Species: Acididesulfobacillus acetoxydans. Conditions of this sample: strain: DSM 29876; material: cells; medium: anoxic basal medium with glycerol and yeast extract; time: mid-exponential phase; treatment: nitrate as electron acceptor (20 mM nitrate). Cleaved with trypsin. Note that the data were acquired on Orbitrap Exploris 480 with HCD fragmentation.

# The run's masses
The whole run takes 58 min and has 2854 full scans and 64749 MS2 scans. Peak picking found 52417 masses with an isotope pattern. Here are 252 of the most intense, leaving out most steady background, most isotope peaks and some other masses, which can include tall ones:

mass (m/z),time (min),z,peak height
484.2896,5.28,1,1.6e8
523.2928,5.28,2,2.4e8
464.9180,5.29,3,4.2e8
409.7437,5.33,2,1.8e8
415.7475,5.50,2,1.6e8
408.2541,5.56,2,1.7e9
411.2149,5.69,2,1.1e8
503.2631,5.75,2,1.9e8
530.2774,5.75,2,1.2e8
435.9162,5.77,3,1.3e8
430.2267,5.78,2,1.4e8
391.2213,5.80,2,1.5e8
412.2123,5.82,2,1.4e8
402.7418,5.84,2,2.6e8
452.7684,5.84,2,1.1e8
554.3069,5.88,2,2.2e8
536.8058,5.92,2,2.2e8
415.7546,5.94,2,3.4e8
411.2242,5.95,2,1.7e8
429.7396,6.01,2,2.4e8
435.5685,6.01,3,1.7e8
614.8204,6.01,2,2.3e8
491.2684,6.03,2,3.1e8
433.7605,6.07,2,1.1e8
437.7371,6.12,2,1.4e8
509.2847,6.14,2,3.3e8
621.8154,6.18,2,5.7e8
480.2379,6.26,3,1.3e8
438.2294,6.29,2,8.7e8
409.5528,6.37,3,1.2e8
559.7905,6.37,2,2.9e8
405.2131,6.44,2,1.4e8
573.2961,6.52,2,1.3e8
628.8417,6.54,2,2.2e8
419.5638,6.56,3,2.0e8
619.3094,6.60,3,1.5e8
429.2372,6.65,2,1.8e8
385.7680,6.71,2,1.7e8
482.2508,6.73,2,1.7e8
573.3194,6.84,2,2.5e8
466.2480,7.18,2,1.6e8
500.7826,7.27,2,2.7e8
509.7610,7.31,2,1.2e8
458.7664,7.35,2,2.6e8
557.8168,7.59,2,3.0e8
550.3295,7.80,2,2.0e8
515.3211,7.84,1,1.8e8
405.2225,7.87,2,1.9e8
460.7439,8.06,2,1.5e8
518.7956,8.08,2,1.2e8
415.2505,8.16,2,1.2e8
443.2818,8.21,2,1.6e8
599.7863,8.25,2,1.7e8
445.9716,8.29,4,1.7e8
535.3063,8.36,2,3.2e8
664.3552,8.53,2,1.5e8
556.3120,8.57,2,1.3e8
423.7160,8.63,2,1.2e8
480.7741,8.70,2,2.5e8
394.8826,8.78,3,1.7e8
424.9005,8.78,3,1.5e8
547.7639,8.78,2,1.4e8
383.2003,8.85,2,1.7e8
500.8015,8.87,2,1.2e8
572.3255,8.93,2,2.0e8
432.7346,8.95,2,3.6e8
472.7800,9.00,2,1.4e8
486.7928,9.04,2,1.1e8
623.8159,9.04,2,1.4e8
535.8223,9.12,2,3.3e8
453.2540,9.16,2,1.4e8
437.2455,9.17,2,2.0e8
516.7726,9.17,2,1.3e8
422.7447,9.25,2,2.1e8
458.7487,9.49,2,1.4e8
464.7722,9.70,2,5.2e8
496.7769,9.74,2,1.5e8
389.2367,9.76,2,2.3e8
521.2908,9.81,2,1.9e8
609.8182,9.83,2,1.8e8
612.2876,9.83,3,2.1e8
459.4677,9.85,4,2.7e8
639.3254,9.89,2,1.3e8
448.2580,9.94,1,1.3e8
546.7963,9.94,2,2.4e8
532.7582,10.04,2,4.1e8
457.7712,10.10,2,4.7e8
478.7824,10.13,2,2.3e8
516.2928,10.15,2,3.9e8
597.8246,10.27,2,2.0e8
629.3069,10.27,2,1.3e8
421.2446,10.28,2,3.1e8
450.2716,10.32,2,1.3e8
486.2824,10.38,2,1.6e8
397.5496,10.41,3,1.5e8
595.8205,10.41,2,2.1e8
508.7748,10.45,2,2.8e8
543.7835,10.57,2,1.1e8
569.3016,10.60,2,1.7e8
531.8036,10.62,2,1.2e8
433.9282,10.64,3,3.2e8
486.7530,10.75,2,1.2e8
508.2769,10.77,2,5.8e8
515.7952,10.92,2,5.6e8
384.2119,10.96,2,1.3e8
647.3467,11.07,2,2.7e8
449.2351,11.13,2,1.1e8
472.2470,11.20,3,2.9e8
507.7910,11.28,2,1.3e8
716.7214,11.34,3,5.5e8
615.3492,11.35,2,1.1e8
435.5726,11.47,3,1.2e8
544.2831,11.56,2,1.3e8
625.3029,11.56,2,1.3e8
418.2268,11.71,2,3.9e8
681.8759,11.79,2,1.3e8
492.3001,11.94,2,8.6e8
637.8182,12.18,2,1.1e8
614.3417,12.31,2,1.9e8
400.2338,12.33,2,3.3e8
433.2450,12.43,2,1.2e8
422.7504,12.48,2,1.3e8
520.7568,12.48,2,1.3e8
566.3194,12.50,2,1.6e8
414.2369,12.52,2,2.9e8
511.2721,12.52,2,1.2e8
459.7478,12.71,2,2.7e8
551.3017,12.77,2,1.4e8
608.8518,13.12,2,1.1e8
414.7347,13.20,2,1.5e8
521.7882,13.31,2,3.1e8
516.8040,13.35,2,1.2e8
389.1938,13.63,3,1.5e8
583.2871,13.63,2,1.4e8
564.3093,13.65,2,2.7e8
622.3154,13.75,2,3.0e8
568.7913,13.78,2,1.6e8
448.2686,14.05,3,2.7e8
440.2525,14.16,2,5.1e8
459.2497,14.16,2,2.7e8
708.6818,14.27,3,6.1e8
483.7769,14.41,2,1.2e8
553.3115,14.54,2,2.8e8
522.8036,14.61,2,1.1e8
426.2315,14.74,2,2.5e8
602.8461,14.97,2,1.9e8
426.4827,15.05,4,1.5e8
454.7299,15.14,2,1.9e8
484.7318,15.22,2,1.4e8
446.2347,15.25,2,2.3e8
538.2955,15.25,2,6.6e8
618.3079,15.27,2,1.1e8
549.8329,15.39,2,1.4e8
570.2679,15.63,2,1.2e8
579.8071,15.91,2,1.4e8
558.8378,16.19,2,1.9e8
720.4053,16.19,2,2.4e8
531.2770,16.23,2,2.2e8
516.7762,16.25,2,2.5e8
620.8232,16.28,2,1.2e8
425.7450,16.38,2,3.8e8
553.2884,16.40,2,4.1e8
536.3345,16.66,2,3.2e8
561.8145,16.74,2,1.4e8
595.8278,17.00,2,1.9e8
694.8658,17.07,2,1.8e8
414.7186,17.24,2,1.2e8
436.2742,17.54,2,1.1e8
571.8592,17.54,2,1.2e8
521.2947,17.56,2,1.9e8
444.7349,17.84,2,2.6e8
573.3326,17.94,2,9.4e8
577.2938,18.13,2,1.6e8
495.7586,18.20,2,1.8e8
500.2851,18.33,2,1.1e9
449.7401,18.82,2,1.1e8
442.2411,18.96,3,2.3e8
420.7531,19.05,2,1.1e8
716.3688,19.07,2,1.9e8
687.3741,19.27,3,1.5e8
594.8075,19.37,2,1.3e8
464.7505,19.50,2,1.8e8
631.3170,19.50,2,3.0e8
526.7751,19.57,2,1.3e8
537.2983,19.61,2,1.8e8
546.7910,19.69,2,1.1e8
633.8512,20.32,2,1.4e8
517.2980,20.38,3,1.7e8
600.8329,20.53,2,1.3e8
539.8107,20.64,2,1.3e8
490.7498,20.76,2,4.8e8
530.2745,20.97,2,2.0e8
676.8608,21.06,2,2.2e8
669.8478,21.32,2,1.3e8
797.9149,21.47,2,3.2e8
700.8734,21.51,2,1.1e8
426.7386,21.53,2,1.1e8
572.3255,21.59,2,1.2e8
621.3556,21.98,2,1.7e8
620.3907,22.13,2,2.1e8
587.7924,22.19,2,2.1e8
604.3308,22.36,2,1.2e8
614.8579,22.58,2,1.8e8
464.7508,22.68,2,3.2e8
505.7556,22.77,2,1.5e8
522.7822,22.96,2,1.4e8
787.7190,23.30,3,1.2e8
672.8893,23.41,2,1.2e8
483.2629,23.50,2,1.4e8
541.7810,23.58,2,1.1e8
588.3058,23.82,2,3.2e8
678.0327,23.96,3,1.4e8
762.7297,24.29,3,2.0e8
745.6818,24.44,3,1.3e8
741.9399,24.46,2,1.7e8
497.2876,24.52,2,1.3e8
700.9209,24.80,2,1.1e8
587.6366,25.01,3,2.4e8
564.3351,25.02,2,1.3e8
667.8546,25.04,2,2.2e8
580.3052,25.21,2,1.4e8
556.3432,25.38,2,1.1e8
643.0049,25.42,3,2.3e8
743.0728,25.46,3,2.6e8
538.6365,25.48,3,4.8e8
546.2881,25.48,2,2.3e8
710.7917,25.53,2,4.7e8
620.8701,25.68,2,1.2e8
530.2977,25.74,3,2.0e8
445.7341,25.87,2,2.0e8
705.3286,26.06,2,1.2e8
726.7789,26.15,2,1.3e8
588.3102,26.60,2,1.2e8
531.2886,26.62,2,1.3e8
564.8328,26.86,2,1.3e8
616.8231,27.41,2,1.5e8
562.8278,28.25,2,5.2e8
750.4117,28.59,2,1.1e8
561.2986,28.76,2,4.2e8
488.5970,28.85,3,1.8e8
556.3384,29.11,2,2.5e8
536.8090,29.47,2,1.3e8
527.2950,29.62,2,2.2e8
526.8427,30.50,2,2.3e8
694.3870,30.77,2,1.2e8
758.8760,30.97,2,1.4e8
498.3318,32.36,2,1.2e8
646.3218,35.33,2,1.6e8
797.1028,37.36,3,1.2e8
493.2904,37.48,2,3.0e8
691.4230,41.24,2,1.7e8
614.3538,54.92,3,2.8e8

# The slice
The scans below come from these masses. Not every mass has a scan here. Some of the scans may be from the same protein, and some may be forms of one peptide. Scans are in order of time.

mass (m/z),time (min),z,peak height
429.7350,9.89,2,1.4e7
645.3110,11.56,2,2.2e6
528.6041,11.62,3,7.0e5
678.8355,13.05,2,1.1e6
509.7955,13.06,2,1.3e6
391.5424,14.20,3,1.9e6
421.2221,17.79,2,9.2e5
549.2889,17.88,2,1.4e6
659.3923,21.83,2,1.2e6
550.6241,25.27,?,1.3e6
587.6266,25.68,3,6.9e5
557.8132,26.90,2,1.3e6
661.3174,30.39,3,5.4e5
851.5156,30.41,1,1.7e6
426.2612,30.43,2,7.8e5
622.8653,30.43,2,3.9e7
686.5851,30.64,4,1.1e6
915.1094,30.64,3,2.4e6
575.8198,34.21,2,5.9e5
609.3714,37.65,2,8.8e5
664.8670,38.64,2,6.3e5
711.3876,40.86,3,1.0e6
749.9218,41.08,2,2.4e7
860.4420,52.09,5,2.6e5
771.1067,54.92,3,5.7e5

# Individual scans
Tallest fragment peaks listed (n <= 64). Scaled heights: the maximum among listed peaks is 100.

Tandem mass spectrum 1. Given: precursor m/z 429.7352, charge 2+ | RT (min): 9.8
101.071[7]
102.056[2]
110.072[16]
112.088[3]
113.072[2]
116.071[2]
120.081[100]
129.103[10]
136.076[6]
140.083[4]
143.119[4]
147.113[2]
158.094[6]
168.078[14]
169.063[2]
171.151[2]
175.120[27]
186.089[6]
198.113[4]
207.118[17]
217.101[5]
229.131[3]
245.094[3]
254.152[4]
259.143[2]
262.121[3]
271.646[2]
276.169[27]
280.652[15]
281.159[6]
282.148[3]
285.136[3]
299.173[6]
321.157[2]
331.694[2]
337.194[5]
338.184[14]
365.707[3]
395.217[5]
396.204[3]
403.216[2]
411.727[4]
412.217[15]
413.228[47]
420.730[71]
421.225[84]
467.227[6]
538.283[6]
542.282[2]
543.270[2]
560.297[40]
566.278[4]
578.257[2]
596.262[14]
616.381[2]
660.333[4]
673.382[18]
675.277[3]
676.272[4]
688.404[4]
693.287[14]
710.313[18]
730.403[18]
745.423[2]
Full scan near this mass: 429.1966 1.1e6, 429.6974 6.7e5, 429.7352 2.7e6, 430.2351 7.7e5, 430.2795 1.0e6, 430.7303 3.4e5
Candidate sequences:
* QGLFHTR [confident, 99%]
Assignments: 175.12 y1, 276.17 y2, 413.23 y3, 560.30 y4, 280.65 y4++, 673.38 y5, 337.19 y5++, 730.40 y6, 365.71 y6++, 186.09 b2, 299.17 b3, 259.14 y2-NH3, 395.22 y3-H2O, 396.20 y3-NH3, 542.28 y4-H2O, 543.27 y4-NH3, 271.65 y4-H2O++, 168.08 b2-H2O, 169.06 b2-NH3, 281.16 b3-H2O, 282.15 b3-NH3, 566.28 b5-NH3, 101.07 a1, 158.09 a2, 420.73 precursor-H2O++, 421.23 precursor-NH3++, 285.14 internal FH, 110.07 immonium H, 112.09 immonium R-NH3, 120.08 immonium F

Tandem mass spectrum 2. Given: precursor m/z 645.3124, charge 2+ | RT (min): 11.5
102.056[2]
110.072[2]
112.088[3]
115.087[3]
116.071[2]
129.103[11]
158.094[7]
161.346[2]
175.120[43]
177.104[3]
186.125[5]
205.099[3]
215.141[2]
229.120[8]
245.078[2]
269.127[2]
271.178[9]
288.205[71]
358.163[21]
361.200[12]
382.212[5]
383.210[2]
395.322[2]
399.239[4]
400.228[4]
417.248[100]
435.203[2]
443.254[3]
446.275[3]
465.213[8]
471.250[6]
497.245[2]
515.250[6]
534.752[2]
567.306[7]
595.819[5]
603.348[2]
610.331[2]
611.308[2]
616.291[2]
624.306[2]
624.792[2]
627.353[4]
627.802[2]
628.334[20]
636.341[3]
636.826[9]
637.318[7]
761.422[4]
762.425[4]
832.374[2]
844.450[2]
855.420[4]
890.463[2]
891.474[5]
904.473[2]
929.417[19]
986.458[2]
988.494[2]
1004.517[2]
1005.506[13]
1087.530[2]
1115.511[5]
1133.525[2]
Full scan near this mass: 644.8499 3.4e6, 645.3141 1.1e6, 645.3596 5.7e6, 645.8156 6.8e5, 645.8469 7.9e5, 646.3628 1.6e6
Candidate sequences:
* GFRPPNGEMER [confident, 99%]
Assignments: 175.12 y1, 435.20 y3, 832.37 y7, 929.42 y8, 465.21 y8++, 205.10 b2, 361.20 b3, 855.42 b8, 986.46 b9, 1115.51 b10, 158.09 y1-NH3, 534.75 y9-NH3++, 177.10 a2, 269.13 internal PNG, 102.06 immonium E, 112.09 immonium R-NH3

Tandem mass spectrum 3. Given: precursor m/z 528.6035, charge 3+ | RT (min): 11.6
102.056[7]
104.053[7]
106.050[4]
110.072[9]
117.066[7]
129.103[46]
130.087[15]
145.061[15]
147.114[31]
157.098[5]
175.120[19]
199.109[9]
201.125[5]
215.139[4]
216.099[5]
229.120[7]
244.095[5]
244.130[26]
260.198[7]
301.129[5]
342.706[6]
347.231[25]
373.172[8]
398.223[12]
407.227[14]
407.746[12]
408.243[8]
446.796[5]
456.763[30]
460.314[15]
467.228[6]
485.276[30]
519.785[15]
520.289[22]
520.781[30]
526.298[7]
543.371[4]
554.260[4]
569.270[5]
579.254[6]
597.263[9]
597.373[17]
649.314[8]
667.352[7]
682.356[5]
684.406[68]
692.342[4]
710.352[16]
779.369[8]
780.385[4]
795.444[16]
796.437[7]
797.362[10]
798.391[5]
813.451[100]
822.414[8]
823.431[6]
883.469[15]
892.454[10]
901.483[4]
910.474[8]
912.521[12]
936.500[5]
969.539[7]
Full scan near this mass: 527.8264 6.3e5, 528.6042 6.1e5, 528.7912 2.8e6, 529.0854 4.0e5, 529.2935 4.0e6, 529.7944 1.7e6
Candidate sequences: not identified
Some peaks fit a peptide that may have been co-isolated: SGVESHLSLK, 2+, precursor 528.79. Ions: 145.06 b2, 147.11 y1, 244.13 b3, 260.20 y2, 347.23 y3, 373.17 b4, 460.31 y4, 597.26 b6, 597.37 y5, 684.41 y6, 710.35 b7, 813.45 y7, 912.52 y8, 969.54 y9

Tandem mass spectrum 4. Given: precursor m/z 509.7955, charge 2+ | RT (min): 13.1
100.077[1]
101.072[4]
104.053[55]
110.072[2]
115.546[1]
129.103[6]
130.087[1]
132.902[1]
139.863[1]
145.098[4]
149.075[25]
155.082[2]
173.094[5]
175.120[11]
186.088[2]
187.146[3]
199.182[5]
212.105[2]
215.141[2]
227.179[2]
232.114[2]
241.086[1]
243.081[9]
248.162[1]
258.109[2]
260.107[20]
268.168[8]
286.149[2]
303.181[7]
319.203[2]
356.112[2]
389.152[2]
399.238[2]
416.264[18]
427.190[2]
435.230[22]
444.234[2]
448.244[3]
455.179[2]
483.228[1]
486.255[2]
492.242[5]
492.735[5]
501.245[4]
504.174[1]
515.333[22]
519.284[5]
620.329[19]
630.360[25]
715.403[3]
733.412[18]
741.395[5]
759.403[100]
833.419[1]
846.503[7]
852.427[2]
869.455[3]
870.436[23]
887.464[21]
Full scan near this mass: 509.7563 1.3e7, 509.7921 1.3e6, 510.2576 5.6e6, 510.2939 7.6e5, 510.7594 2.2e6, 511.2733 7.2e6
Candidate sequences:
* ATILTAEATK [probable, 90%]
Assignments: 248.16 y2, 319.20 y3, 448.24 y4, 519.28 y5, 620.33 y6, 733.41 y7, 846.50 y8, 173.09 b2, 129.10 y1-H2O, 130.09 y1-NH3, 715.40 y7-H2O, 155.08 b2-H2O, 268.17 b3-H2O, 145.10 a2
Likely interfering peptide: MQEDVLQR, 2+, precursor 509.76. Ions: 175.12 y1, 260.11 b2, 303.18 y2, 389.15 b3, 416.26 y3, 515.33 y4, 630.36 y5, 759.40 y6, 887.46 y7

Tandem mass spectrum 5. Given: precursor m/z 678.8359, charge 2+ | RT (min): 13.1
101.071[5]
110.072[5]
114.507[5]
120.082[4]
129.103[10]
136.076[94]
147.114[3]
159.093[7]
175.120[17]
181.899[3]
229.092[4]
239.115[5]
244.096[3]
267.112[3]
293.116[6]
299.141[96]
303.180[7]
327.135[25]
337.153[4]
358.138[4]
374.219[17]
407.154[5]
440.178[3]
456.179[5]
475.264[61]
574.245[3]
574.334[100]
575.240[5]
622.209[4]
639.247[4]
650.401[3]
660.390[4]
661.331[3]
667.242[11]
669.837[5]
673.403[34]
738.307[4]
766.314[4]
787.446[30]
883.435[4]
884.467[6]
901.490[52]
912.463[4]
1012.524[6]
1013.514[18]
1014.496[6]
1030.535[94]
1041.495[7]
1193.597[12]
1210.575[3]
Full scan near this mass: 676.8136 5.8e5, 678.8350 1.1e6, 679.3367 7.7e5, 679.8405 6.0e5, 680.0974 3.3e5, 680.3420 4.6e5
Candidate sequences:
* YYENNVVTAQR [confident, 99%]
Assignments: 175.12 y1, 303.18 y2, 374.22 y3, 475.26 y4, 574.33 y5, 673.40 y6, 787.45 y7, 901.49 y8, 1030.54 y9, 1193.60 y10, 327.14 b2, 456.18 b3, 884.47 y8-NH3, 1012.52 y9-H2O, 1013.51 y9-NH3, 667.24 b5-NH3, 766.31 b6-NH3, 299.14 a2, 229.09 internal NN, 244.10 internal EN, 293.12 internal YE, 358.14 internal ENN, 101.07 immonium Q, 136.08 immonium Y

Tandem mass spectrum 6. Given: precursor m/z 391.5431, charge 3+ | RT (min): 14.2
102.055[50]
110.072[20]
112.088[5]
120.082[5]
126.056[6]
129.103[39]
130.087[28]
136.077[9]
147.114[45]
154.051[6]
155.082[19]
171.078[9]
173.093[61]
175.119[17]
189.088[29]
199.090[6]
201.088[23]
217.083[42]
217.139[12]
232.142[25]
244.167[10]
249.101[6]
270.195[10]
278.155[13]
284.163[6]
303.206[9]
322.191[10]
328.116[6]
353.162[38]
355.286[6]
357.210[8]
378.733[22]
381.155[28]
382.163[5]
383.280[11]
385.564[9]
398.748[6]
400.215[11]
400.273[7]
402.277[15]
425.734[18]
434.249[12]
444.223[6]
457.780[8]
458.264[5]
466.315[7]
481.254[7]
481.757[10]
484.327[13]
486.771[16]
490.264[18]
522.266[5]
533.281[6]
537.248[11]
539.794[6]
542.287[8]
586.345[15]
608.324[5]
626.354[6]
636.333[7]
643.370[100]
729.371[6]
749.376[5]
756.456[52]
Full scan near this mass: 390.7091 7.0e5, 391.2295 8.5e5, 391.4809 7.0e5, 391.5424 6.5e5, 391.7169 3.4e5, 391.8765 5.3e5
Candidate sequences:
* AESELGWRPK [confident, 99%]
Assignments: 147.11 y1, 244.17 y2, 400.27 y3, 586.35 y4, 643.37 y5, 322.19 y5++, 756.46 y6, 378.73 y6++, 486.77 y8++, 201.09 b2, 129.10 y1-H2O, 130.09 y1-NH3, 434.25 y7-H2O++, 542.29 y9-H2O++, 173.09 a2, 102.06 immonium E, 112.09 immonium R-NH3

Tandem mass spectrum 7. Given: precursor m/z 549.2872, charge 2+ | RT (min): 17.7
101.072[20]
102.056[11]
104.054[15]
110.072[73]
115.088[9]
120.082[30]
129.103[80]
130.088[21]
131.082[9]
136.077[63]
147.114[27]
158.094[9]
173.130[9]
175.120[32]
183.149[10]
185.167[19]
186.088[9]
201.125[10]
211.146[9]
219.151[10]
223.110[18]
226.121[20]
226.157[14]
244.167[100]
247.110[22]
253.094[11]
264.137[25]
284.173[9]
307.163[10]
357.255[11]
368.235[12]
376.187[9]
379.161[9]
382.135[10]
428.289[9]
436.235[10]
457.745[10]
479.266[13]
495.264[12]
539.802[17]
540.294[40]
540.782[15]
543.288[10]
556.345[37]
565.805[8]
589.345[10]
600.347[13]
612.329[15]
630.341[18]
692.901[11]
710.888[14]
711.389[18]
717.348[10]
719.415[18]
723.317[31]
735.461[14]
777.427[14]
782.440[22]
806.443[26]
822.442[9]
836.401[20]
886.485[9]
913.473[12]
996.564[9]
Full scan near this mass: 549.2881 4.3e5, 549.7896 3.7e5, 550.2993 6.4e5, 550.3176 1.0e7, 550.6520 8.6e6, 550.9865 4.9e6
Candidate sequences:
* QYSYGAALPK [confident, 99%]
Assignments: 147.11 y1, 244.17 y2, 357.26 y3, 428.29 y4, 556.35 y6, 719.42 y7, 806.44 y8, 379.16 b3, 129.10 y1-H2O, 130.09 y1-NH3, 226.16 y2-H2O, 723.32 b7-H2O, 836.40 b8-H2O, 101.07 a1, 264.14 a2, 540.78 precursor-NH3++, 136.08 immonium Y

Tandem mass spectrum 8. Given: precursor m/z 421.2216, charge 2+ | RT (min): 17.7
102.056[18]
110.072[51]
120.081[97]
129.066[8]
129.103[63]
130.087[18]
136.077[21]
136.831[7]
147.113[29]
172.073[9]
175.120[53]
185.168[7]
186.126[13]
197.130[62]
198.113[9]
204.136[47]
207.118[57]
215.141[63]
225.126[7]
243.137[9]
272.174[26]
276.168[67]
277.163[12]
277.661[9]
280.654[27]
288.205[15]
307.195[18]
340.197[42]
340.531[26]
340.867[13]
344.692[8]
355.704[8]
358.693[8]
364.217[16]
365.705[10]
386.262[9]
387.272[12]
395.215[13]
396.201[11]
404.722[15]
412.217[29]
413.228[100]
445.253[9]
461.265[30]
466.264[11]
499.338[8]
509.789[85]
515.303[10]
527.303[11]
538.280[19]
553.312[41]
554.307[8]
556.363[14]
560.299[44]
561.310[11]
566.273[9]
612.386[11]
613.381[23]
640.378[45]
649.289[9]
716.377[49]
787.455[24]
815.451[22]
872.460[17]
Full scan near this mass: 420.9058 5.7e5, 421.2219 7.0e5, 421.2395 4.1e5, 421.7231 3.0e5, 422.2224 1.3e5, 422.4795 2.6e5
Relative to scan 1, this peptide measures about 17.03 Da lighter. Recurring here: scan 1's y1, y2, y3, y4, y4++ and y6++.
Candidate sequences:
* [Gln->pyro-Glu]-QGLFHTR [confident, 98%]
Assignments: 175.12 y1, 276.17 y2, 413.23 y3, 560.30 y4, 280.65 y4++, 365.71 y6++, 566.27 b5, 395.22 y3-H2O, 396.20 y3-NH3, 538.28 a5, 412.22 precursor-H2O++, 110.07 immonium H, 120.08 immonium F

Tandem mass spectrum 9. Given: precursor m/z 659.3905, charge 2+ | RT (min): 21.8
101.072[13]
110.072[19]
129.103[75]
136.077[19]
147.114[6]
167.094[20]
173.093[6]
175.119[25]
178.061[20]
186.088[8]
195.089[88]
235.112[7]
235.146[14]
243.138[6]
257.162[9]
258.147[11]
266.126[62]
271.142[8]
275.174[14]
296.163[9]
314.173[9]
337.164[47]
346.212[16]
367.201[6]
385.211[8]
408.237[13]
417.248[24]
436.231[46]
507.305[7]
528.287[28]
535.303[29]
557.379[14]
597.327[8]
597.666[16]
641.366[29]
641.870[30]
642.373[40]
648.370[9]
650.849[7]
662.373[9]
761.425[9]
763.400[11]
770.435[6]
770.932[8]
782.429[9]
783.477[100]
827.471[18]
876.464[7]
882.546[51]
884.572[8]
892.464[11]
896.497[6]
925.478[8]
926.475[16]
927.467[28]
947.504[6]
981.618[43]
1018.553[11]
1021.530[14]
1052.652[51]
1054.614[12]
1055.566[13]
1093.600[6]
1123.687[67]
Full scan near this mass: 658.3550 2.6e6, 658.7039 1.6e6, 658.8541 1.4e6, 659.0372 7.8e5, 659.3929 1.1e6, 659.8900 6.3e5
Candidate sequences:
* GHAAVVPEGLLVR [confident, 99%]
Assignments: 175.12 y1, 557.38 y5, 783.48 y7, 882.55 y8, 981.62 y9, 1052.65 y10, 1123.69 y11, 195.09 b2, 266.13 b3, 337.16 b4, 436.23 b5, 535.30 b6, 257.16 y2-NH3, 167.09 a2, 408.24 a5, 507.31 a6, 110.07 immonium H

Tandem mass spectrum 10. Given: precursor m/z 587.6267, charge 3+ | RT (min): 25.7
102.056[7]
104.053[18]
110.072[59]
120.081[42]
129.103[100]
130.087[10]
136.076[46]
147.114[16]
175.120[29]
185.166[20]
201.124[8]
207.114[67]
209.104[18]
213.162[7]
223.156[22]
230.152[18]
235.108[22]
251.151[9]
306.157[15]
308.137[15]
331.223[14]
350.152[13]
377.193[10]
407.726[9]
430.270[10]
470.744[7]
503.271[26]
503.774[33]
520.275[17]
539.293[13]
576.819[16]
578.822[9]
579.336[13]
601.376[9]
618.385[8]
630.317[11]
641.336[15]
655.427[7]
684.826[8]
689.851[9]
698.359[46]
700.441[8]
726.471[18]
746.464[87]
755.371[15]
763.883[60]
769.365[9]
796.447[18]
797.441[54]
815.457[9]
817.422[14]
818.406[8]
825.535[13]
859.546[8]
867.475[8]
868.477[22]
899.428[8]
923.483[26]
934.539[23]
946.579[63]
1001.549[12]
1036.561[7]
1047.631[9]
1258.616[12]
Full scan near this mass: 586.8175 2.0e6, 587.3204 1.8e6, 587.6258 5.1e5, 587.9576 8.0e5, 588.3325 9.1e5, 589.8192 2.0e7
Candidate sequences:
* SFMNELVAHATNDRR [confident, 99%]
Assignments: 175.12 y1, 331.22 y2, 470.74 y8++, 520.28 y9++, 576.82 y10++, 641.34 y11++, 698.36 y12++, 763.88 y13++, 235.11 b2, 689.85 y12-NH3++, 755.37 y13-NH3++, 207.11 a2, 102.06 immonium E, 104.05 immonium M, 110.07 immonium H, 120.08 immonium F

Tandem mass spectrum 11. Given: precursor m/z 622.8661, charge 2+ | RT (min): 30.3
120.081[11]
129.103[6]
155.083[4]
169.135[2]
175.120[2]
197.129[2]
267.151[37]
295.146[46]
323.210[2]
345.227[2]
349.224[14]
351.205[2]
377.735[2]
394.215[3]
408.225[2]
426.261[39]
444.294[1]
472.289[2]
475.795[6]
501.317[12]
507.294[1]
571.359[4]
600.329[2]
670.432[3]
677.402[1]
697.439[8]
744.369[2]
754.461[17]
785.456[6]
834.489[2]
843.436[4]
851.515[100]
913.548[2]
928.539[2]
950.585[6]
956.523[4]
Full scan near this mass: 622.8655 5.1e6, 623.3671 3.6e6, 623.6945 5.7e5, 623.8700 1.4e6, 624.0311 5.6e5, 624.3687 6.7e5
Candidate sequences:
* FFVPGPVGVVAR [confident, 99%]
Assignments: 175.12 y1, 345.23 y3, 444.29 y4, 501.32 y5, 697.44 y7, 349.22 y7++, 754.46 y8, 377.74 y8++, 851.52 y9, 426.26 y9++, 950.59 y10, 475.80 y10++, 295.15 b2, 394.22 b3, 834.49 y9-NH3, 267.15 a2, 155.08 internal PG, 169.14 internal VP-CO, 197.13 internal VP, 351.21 internal VPGP, 408.23 internal PGPVG, 507.29 internal PGPVGV, 120.08 immonium F

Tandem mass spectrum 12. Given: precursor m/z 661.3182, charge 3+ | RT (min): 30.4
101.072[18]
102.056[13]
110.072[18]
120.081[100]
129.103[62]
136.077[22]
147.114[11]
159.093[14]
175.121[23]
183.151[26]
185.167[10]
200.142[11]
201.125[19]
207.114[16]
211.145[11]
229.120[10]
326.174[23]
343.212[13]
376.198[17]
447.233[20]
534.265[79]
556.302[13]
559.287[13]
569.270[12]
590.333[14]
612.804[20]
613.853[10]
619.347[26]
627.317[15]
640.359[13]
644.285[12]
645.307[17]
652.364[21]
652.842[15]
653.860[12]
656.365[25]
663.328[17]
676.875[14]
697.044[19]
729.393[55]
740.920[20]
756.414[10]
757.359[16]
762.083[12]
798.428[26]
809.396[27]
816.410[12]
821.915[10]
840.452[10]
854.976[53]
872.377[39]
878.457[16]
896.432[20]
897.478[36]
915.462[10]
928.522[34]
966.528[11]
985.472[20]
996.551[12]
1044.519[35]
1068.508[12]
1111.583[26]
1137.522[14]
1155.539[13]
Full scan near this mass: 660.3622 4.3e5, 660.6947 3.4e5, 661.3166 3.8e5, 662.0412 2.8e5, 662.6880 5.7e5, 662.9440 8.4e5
Candidate sequences:
* DILHDYDLTSFQSASNR [confident, 99%]
Assignments: 175.12 y1, 376.20 y3, 447.23 y4, 534.27 y5, 809.40 y7, 896.43 y8, 229.12 b2, 757.36 b6, 872.38 b7, 985.47 b8, 645.31 y6-NH3, 1068.51 b9-H2O, 1155.54 b10-H2O, 201.13 a2, 101.07 immonium Q, 110.07 immonium H, 120.08 immonium F, 136.08 immonium Y

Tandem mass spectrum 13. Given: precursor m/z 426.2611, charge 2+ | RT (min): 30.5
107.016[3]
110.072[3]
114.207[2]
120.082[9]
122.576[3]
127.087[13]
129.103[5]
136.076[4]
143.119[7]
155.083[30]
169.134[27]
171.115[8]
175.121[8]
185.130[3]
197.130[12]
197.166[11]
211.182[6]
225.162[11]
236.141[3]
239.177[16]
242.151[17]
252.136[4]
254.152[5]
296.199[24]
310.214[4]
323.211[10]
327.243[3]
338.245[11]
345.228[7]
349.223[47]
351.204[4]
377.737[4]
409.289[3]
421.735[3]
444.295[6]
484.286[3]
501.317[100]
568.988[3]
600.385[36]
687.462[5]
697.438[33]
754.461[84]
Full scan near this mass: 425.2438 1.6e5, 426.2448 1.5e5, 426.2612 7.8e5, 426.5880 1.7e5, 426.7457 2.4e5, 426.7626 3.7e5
Relative to scan 11, this peptide measures about 393.21 Da lighter. The two peak together, so the shorter may have broken off the longer in the ion source. The peaks in common include scan 11's y1, y3, y4, y5, y7, y7++, y8 and y8++.
Candidate sequences:
* PGPVGVVAR [confident, 99%]
Assignments: 175.12 y1, 345.23 y3, 444.30 y4, 501.32 y5, 600.39 y6, 697.44 y7, 349.22 y7++, 754.46 y8, 377.74 y8++, 155.08 b2, 252.14 b3, 351.20 b4, 484.29 y5-NH3, 127.09 a2, 323.21 a4, 143.12 internal VA-CO, 169.13 internal PV-CO, 171.12 internal VA, 197.13 internal PV, 254.15 internal GPV

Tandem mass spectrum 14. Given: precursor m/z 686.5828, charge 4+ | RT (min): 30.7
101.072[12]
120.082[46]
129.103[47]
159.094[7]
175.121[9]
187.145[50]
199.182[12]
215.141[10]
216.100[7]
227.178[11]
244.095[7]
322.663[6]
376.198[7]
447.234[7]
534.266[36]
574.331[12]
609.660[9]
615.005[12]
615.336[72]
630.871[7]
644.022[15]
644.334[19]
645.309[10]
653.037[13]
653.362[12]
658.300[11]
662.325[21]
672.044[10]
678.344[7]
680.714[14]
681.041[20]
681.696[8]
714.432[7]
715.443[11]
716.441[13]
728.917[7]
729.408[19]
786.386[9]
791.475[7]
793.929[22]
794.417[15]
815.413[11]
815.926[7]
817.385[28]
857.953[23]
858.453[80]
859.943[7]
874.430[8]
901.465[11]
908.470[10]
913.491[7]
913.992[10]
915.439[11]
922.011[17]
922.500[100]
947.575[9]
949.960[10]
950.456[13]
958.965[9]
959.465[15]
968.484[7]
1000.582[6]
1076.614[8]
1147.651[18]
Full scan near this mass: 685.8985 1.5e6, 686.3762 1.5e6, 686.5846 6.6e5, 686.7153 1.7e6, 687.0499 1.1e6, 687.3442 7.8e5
Compared with scan 12, the neutral mass is about 761.37 Da heavier. The peaks in common include that scan's y1, y3, y4 and y5.
Candidate sequences:
* FLEESRDILHDYDLTSFQSASNR [probable, 90%]
Assignments: 175.12 y1, 376.20 y3, 447.23 y4, 534.27 y5, 662.33 y6, 678.34 b11++, 817.39 b13++, 645.31 y6-NH3, 322.66 y6-H2O++, 915.44 b15-H2O++, 958.97 b16-H2O++, 959.47 b16-NH3++, 101.07 immonium Q, 120.08 immonium F

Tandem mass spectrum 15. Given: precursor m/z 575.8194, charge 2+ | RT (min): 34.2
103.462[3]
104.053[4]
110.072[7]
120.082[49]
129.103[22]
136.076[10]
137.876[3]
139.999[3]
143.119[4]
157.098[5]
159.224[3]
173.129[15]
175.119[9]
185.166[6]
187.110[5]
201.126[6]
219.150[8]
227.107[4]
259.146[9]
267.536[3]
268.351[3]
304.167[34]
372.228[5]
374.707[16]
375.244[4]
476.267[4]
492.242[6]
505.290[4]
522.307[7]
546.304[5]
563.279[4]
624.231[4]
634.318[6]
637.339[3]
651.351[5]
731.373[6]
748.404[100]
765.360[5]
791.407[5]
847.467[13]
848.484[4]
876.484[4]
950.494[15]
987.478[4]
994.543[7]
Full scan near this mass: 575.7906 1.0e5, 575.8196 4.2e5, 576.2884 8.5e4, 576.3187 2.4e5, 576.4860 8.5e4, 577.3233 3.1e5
Candidate sequences:
* GVFVPELFSR [confident, 99%]
Assignments: 175.12 y1, 522.31 y4, 651.35 y5, 748.40 y6, 374.71 y6++, 847.47 y7, 994.54 y8, 157.10 b2, 304.17 b3, 634.32 y5-NH3, 731.37 y6-NH3, 129.10 a2, 120.08 immonium F

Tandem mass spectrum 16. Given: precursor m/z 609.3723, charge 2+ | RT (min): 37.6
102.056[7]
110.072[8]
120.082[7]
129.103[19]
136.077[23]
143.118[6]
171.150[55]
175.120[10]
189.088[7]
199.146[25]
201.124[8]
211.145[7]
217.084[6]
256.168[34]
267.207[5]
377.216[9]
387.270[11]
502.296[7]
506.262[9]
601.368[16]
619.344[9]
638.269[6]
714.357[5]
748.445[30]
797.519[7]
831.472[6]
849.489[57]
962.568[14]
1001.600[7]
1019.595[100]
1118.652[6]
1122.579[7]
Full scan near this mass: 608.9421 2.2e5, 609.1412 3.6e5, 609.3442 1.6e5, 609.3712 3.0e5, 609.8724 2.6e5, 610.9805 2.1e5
Candidate sequences:
* VVGLTFVDVLR [confident, 99%]
Assignments: 175.12 y1, 387.27 y3, 502.30 y4, 601.37 y5, 748.45 y6, 849.49 y7, 962.57 y8, 1019.60 y9, 1118.65 y10, 199.15 b2, 256.17 b3, 831.47 b8, 1001.60 y9-H2O, 171.15 a2, 120.08 immonium F

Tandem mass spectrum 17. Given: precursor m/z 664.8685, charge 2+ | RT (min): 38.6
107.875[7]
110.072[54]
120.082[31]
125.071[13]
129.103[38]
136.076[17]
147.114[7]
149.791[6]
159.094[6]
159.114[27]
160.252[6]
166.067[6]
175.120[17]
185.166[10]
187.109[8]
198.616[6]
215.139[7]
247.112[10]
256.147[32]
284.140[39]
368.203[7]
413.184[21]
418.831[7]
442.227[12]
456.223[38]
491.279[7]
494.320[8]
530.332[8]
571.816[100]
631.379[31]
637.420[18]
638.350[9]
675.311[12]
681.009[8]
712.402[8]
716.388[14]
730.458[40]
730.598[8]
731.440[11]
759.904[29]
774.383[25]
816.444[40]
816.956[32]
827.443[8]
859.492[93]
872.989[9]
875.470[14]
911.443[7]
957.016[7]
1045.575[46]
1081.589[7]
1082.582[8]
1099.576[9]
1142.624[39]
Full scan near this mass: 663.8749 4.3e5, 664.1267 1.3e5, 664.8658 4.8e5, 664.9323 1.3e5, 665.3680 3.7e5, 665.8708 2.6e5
Candidate sequences:
* SVPWEVTELLR [confident, 99%]
Assignments: 175.12 y1, 530.33 y4, 631.38 y5, 859.49 y7, 1045.58 y8, 1142.62 y9, 571.82 y9++, 187.11 b2, 159.11 a2, 413.18 internal PWE, 159.09 immonium W

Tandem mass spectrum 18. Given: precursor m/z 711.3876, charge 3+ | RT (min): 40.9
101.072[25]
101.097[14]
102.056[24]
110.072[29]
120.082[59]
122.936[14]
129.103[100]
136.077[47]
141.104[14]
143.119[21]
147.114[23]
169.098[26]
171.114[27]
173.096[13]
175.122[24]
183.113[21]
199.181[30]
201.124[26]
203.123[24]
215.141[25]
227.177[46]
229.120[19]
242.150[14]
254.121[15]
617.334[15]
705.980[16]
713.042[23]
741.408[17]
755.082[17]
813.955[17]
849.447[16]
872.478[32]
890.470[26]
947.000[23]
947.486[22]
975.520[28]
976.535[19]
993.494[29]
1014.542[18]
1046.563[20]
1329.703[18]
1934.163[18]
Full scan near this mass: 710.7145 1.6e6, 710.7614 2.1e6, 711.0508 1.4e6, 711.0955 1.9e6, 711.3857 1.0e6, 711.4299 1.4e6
Candidate sequences: unidentified

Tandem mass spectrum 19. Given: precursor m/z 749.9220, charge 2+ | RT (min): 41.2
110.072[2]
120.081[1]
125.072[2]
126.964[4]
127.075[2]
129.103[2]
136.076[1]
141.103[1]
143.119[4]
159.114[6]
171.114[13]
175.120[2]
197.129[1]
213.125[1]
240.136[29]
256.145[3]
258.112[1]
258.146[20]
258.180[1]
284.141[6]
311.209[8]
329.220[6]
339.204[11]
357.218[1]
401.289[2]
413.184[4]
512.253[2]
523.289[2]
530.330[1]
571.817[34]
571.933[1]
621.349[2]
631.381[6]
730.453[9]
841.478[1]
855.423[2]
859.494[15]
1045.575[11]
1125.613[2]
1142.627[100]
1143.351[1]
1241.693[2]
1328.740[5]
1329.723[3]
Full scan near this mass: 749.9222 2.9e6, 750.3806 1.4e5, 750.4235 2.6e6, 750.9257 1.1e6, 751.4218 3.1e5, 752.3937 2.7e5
Compared with scan 17, the neutral mass is about 170.11 Da heavier. The peaks in common include scan 17's y1, y4, y5, y7, y8, y9 and y9++. Moved by the same mass: scan 17's b2 to 357.22 (b4 here).
Candidate sequences:
* VASVPWEVTELLR [confident, 99%]
Assignments: 175.12 y1, 401.29 y3, 530.33 y4, 631.38 y5, 730.45 y6, 859.49 y7, 1045.58 y8, 523.29 y8++, 1142.63 y9, 571.82 y9++, 1241.69 y10, 621.35 y10++, 1328.74 y11, 171.11 b2, 258.15 b3, 357.22 b4, 841.48 y7-H2O, 240.14 b3-H2O, 339.20 b4-H2O, 143.12 a2, 329.22 a4, 197.13 internal VP, 256.15 internal PW-CO, 284.14 internal PW, 413.18 internal PWE, 512.25 internal VPWE

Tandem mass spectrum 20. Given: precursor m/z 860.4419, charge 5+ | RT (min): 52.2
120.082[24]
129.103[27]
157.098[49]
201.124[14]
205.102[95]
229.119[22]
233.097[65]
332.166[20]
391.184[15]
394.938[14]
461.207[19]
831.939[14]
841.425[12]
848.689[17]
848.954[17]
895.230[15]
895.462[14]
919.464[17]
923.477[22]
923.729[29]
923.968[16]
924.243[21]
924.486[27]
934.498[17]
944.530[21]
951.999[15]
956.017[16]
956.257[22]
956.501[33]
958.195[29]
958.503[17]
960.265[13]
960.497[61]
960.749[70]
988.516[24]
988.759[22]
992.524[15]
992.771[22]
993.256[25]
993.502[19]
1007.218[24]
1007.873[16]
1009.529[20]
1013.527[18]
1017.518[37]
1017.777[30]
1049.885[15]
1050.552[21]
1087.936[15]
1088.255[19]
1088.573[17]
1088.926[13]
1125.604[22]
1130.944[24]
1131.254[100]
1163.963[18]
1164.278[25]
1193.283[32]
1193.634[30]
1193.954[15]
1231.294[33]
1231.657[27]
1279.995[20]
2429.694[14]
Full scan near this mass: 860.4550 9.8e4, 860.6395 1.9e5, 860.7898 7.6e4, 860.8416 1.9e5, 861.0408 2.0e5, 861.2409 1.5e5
Candidate sequences: unidentified

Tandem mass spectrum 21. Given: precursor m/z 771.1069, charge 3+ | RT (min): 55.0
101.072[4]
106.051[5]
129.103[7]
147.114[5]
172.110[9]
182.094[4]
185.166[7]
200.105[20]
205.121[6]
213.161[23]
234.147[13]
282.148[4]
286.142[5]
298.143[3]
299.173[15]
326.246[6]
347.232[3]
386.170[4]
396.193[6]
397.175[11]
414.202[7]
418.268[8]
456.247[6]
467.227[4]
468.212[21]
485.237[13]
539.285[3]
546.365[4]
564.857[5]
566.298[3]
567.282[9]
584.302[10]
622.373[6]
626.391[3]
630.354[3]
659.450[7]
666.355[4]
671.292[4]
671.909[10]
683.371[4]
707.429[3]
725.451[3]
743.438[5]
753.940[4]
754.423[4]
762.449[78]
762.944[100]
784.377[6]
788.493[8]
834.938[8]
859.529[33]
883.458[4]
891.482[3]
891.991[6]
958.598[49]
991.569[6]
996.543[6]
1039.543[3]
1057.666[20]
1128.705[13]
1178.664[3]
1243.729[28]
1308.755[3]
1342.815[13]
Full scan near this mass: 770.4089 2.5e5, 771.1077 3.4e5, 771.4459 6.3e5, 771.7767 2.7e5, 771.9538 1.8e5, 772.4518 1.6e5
Candidate sequences:
* VIIPAEMQNIAAISATLKEIVS [possible, 60%]
Assignments: 106.05 y1, 205.12 y2, 213.16 b2, 326.25 b3, 754.42 b7, 185.17 a2, 101.07 immonium Q

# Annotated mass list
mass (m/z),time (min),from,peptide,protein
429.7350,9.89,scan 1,QGLFHTR,sucD
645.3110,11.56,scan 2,GFRPPNGEMER,Glycosyltransferase RgtA/B/C/D-like domain-containing protein (A0A8S0Y1K5)
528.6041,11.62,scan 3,unassigned,-
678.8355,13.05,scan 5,YYENNVVTAQR,UDP-glucose 4-epimerase (A0A8S0W821)
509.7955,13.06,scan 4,ATILTAEATK,Protein QmcA (A0A8S0X3P3)
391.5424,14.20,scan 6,AESELGWRPK,UDP-glucose 4-epimerase (A0A8S0W821)
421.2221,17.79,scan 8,[Gln->pyro-Glu]-QGLFHTR,sucD
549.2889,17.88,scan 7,QYSYGAALPK,Glycosyltransferase RgtA/B/C/D-like domain-containing protein (A0A8S0Y1K5)
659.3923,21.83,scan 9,GHAAVVPEGLLVR,UDP-glucose 4-epimerase (A0A8S0W821)
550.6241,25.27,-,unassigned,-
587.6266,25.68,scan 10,SFMNELVAHATNDRR,Magnesium chelatase/cobaltochelatase (A0A8S0WA82)
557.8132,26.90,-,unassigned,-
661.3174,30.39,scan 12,DILHDYDLTSFQSASNR,Glycosyltransferase RgtA/B/C/D-like domain-containing protein (A0A8S0Y1K5)
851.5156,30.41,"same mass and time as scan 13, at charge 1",PGPVGVVAR,sucD
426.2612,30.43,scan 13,PGPVGVVAR,sucD
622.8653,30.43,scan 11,FFVPGPVGVVAR,sucD
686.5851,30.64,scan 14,FLEESRDILHDYDLTSFQSASNR,Glycosyltransferase RgtA/B/C/D-like domain-containing protein (A0A8S0Y1K5)
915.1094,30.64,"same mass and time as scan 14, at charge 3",FLEESRDILHDYDLTSFQSASNR,Glycosyltransferase RgtA/B/C/D-like domain-containing protein (A0A8S0Y1K5)
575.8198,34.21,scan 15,GVFVPELFSR,Magnesium chelatase/cobaltochelatase (A0A8S0WA82)
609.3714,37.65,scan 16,VVGLTFVDVLR,sucD
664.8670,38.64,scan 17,SVPWEVTELLR,sucD
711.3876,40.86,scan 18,unassigned,-
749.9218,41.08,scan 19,VASVPWEVTELLR,sucD
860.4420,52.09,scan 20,unassigned,-
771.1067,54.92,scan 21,VIIPAEMQNIAAISATLKEIVS (uncertain),"Protein QmcA (A0A8S0X3P3), if the peptide is right"

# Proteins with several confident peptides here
- Scans 1, 8, 11, 13, 16, 17 and 19: 6 peptides of Succinate--CoA ligase [ADP-forming] subunit alpha (sucD, A0A8S0VX09). These scans cover residues 20-26, 142-153, 183-193 and 272-284 of its 309 residues.
- Scans 2, 7, 12 and 14: 4 peptides of Glycosyltransferase RgtA/B/C/D-like domain-containing protein (DEACI_0191, A0A8S0Y1K5). These scans cover residues 468-490, 524-534 and 600-609 of its 731 residues.
- Scans 5, 6 and 9: 3 peptides of UDP-glucose 4-epimerase (DEACI_2065, A0A8S0W821). These scans cover residues 36-48, 88-98 and 295-304 of its 332 residues.
- Scans 10 and 15: 2 peptides of Magnesium chelatase/cobaltochelatase (DEACI_4052, A0A8S0WA82). These scans cover residues 407-421 and 1044-1053 of its 1239 residues.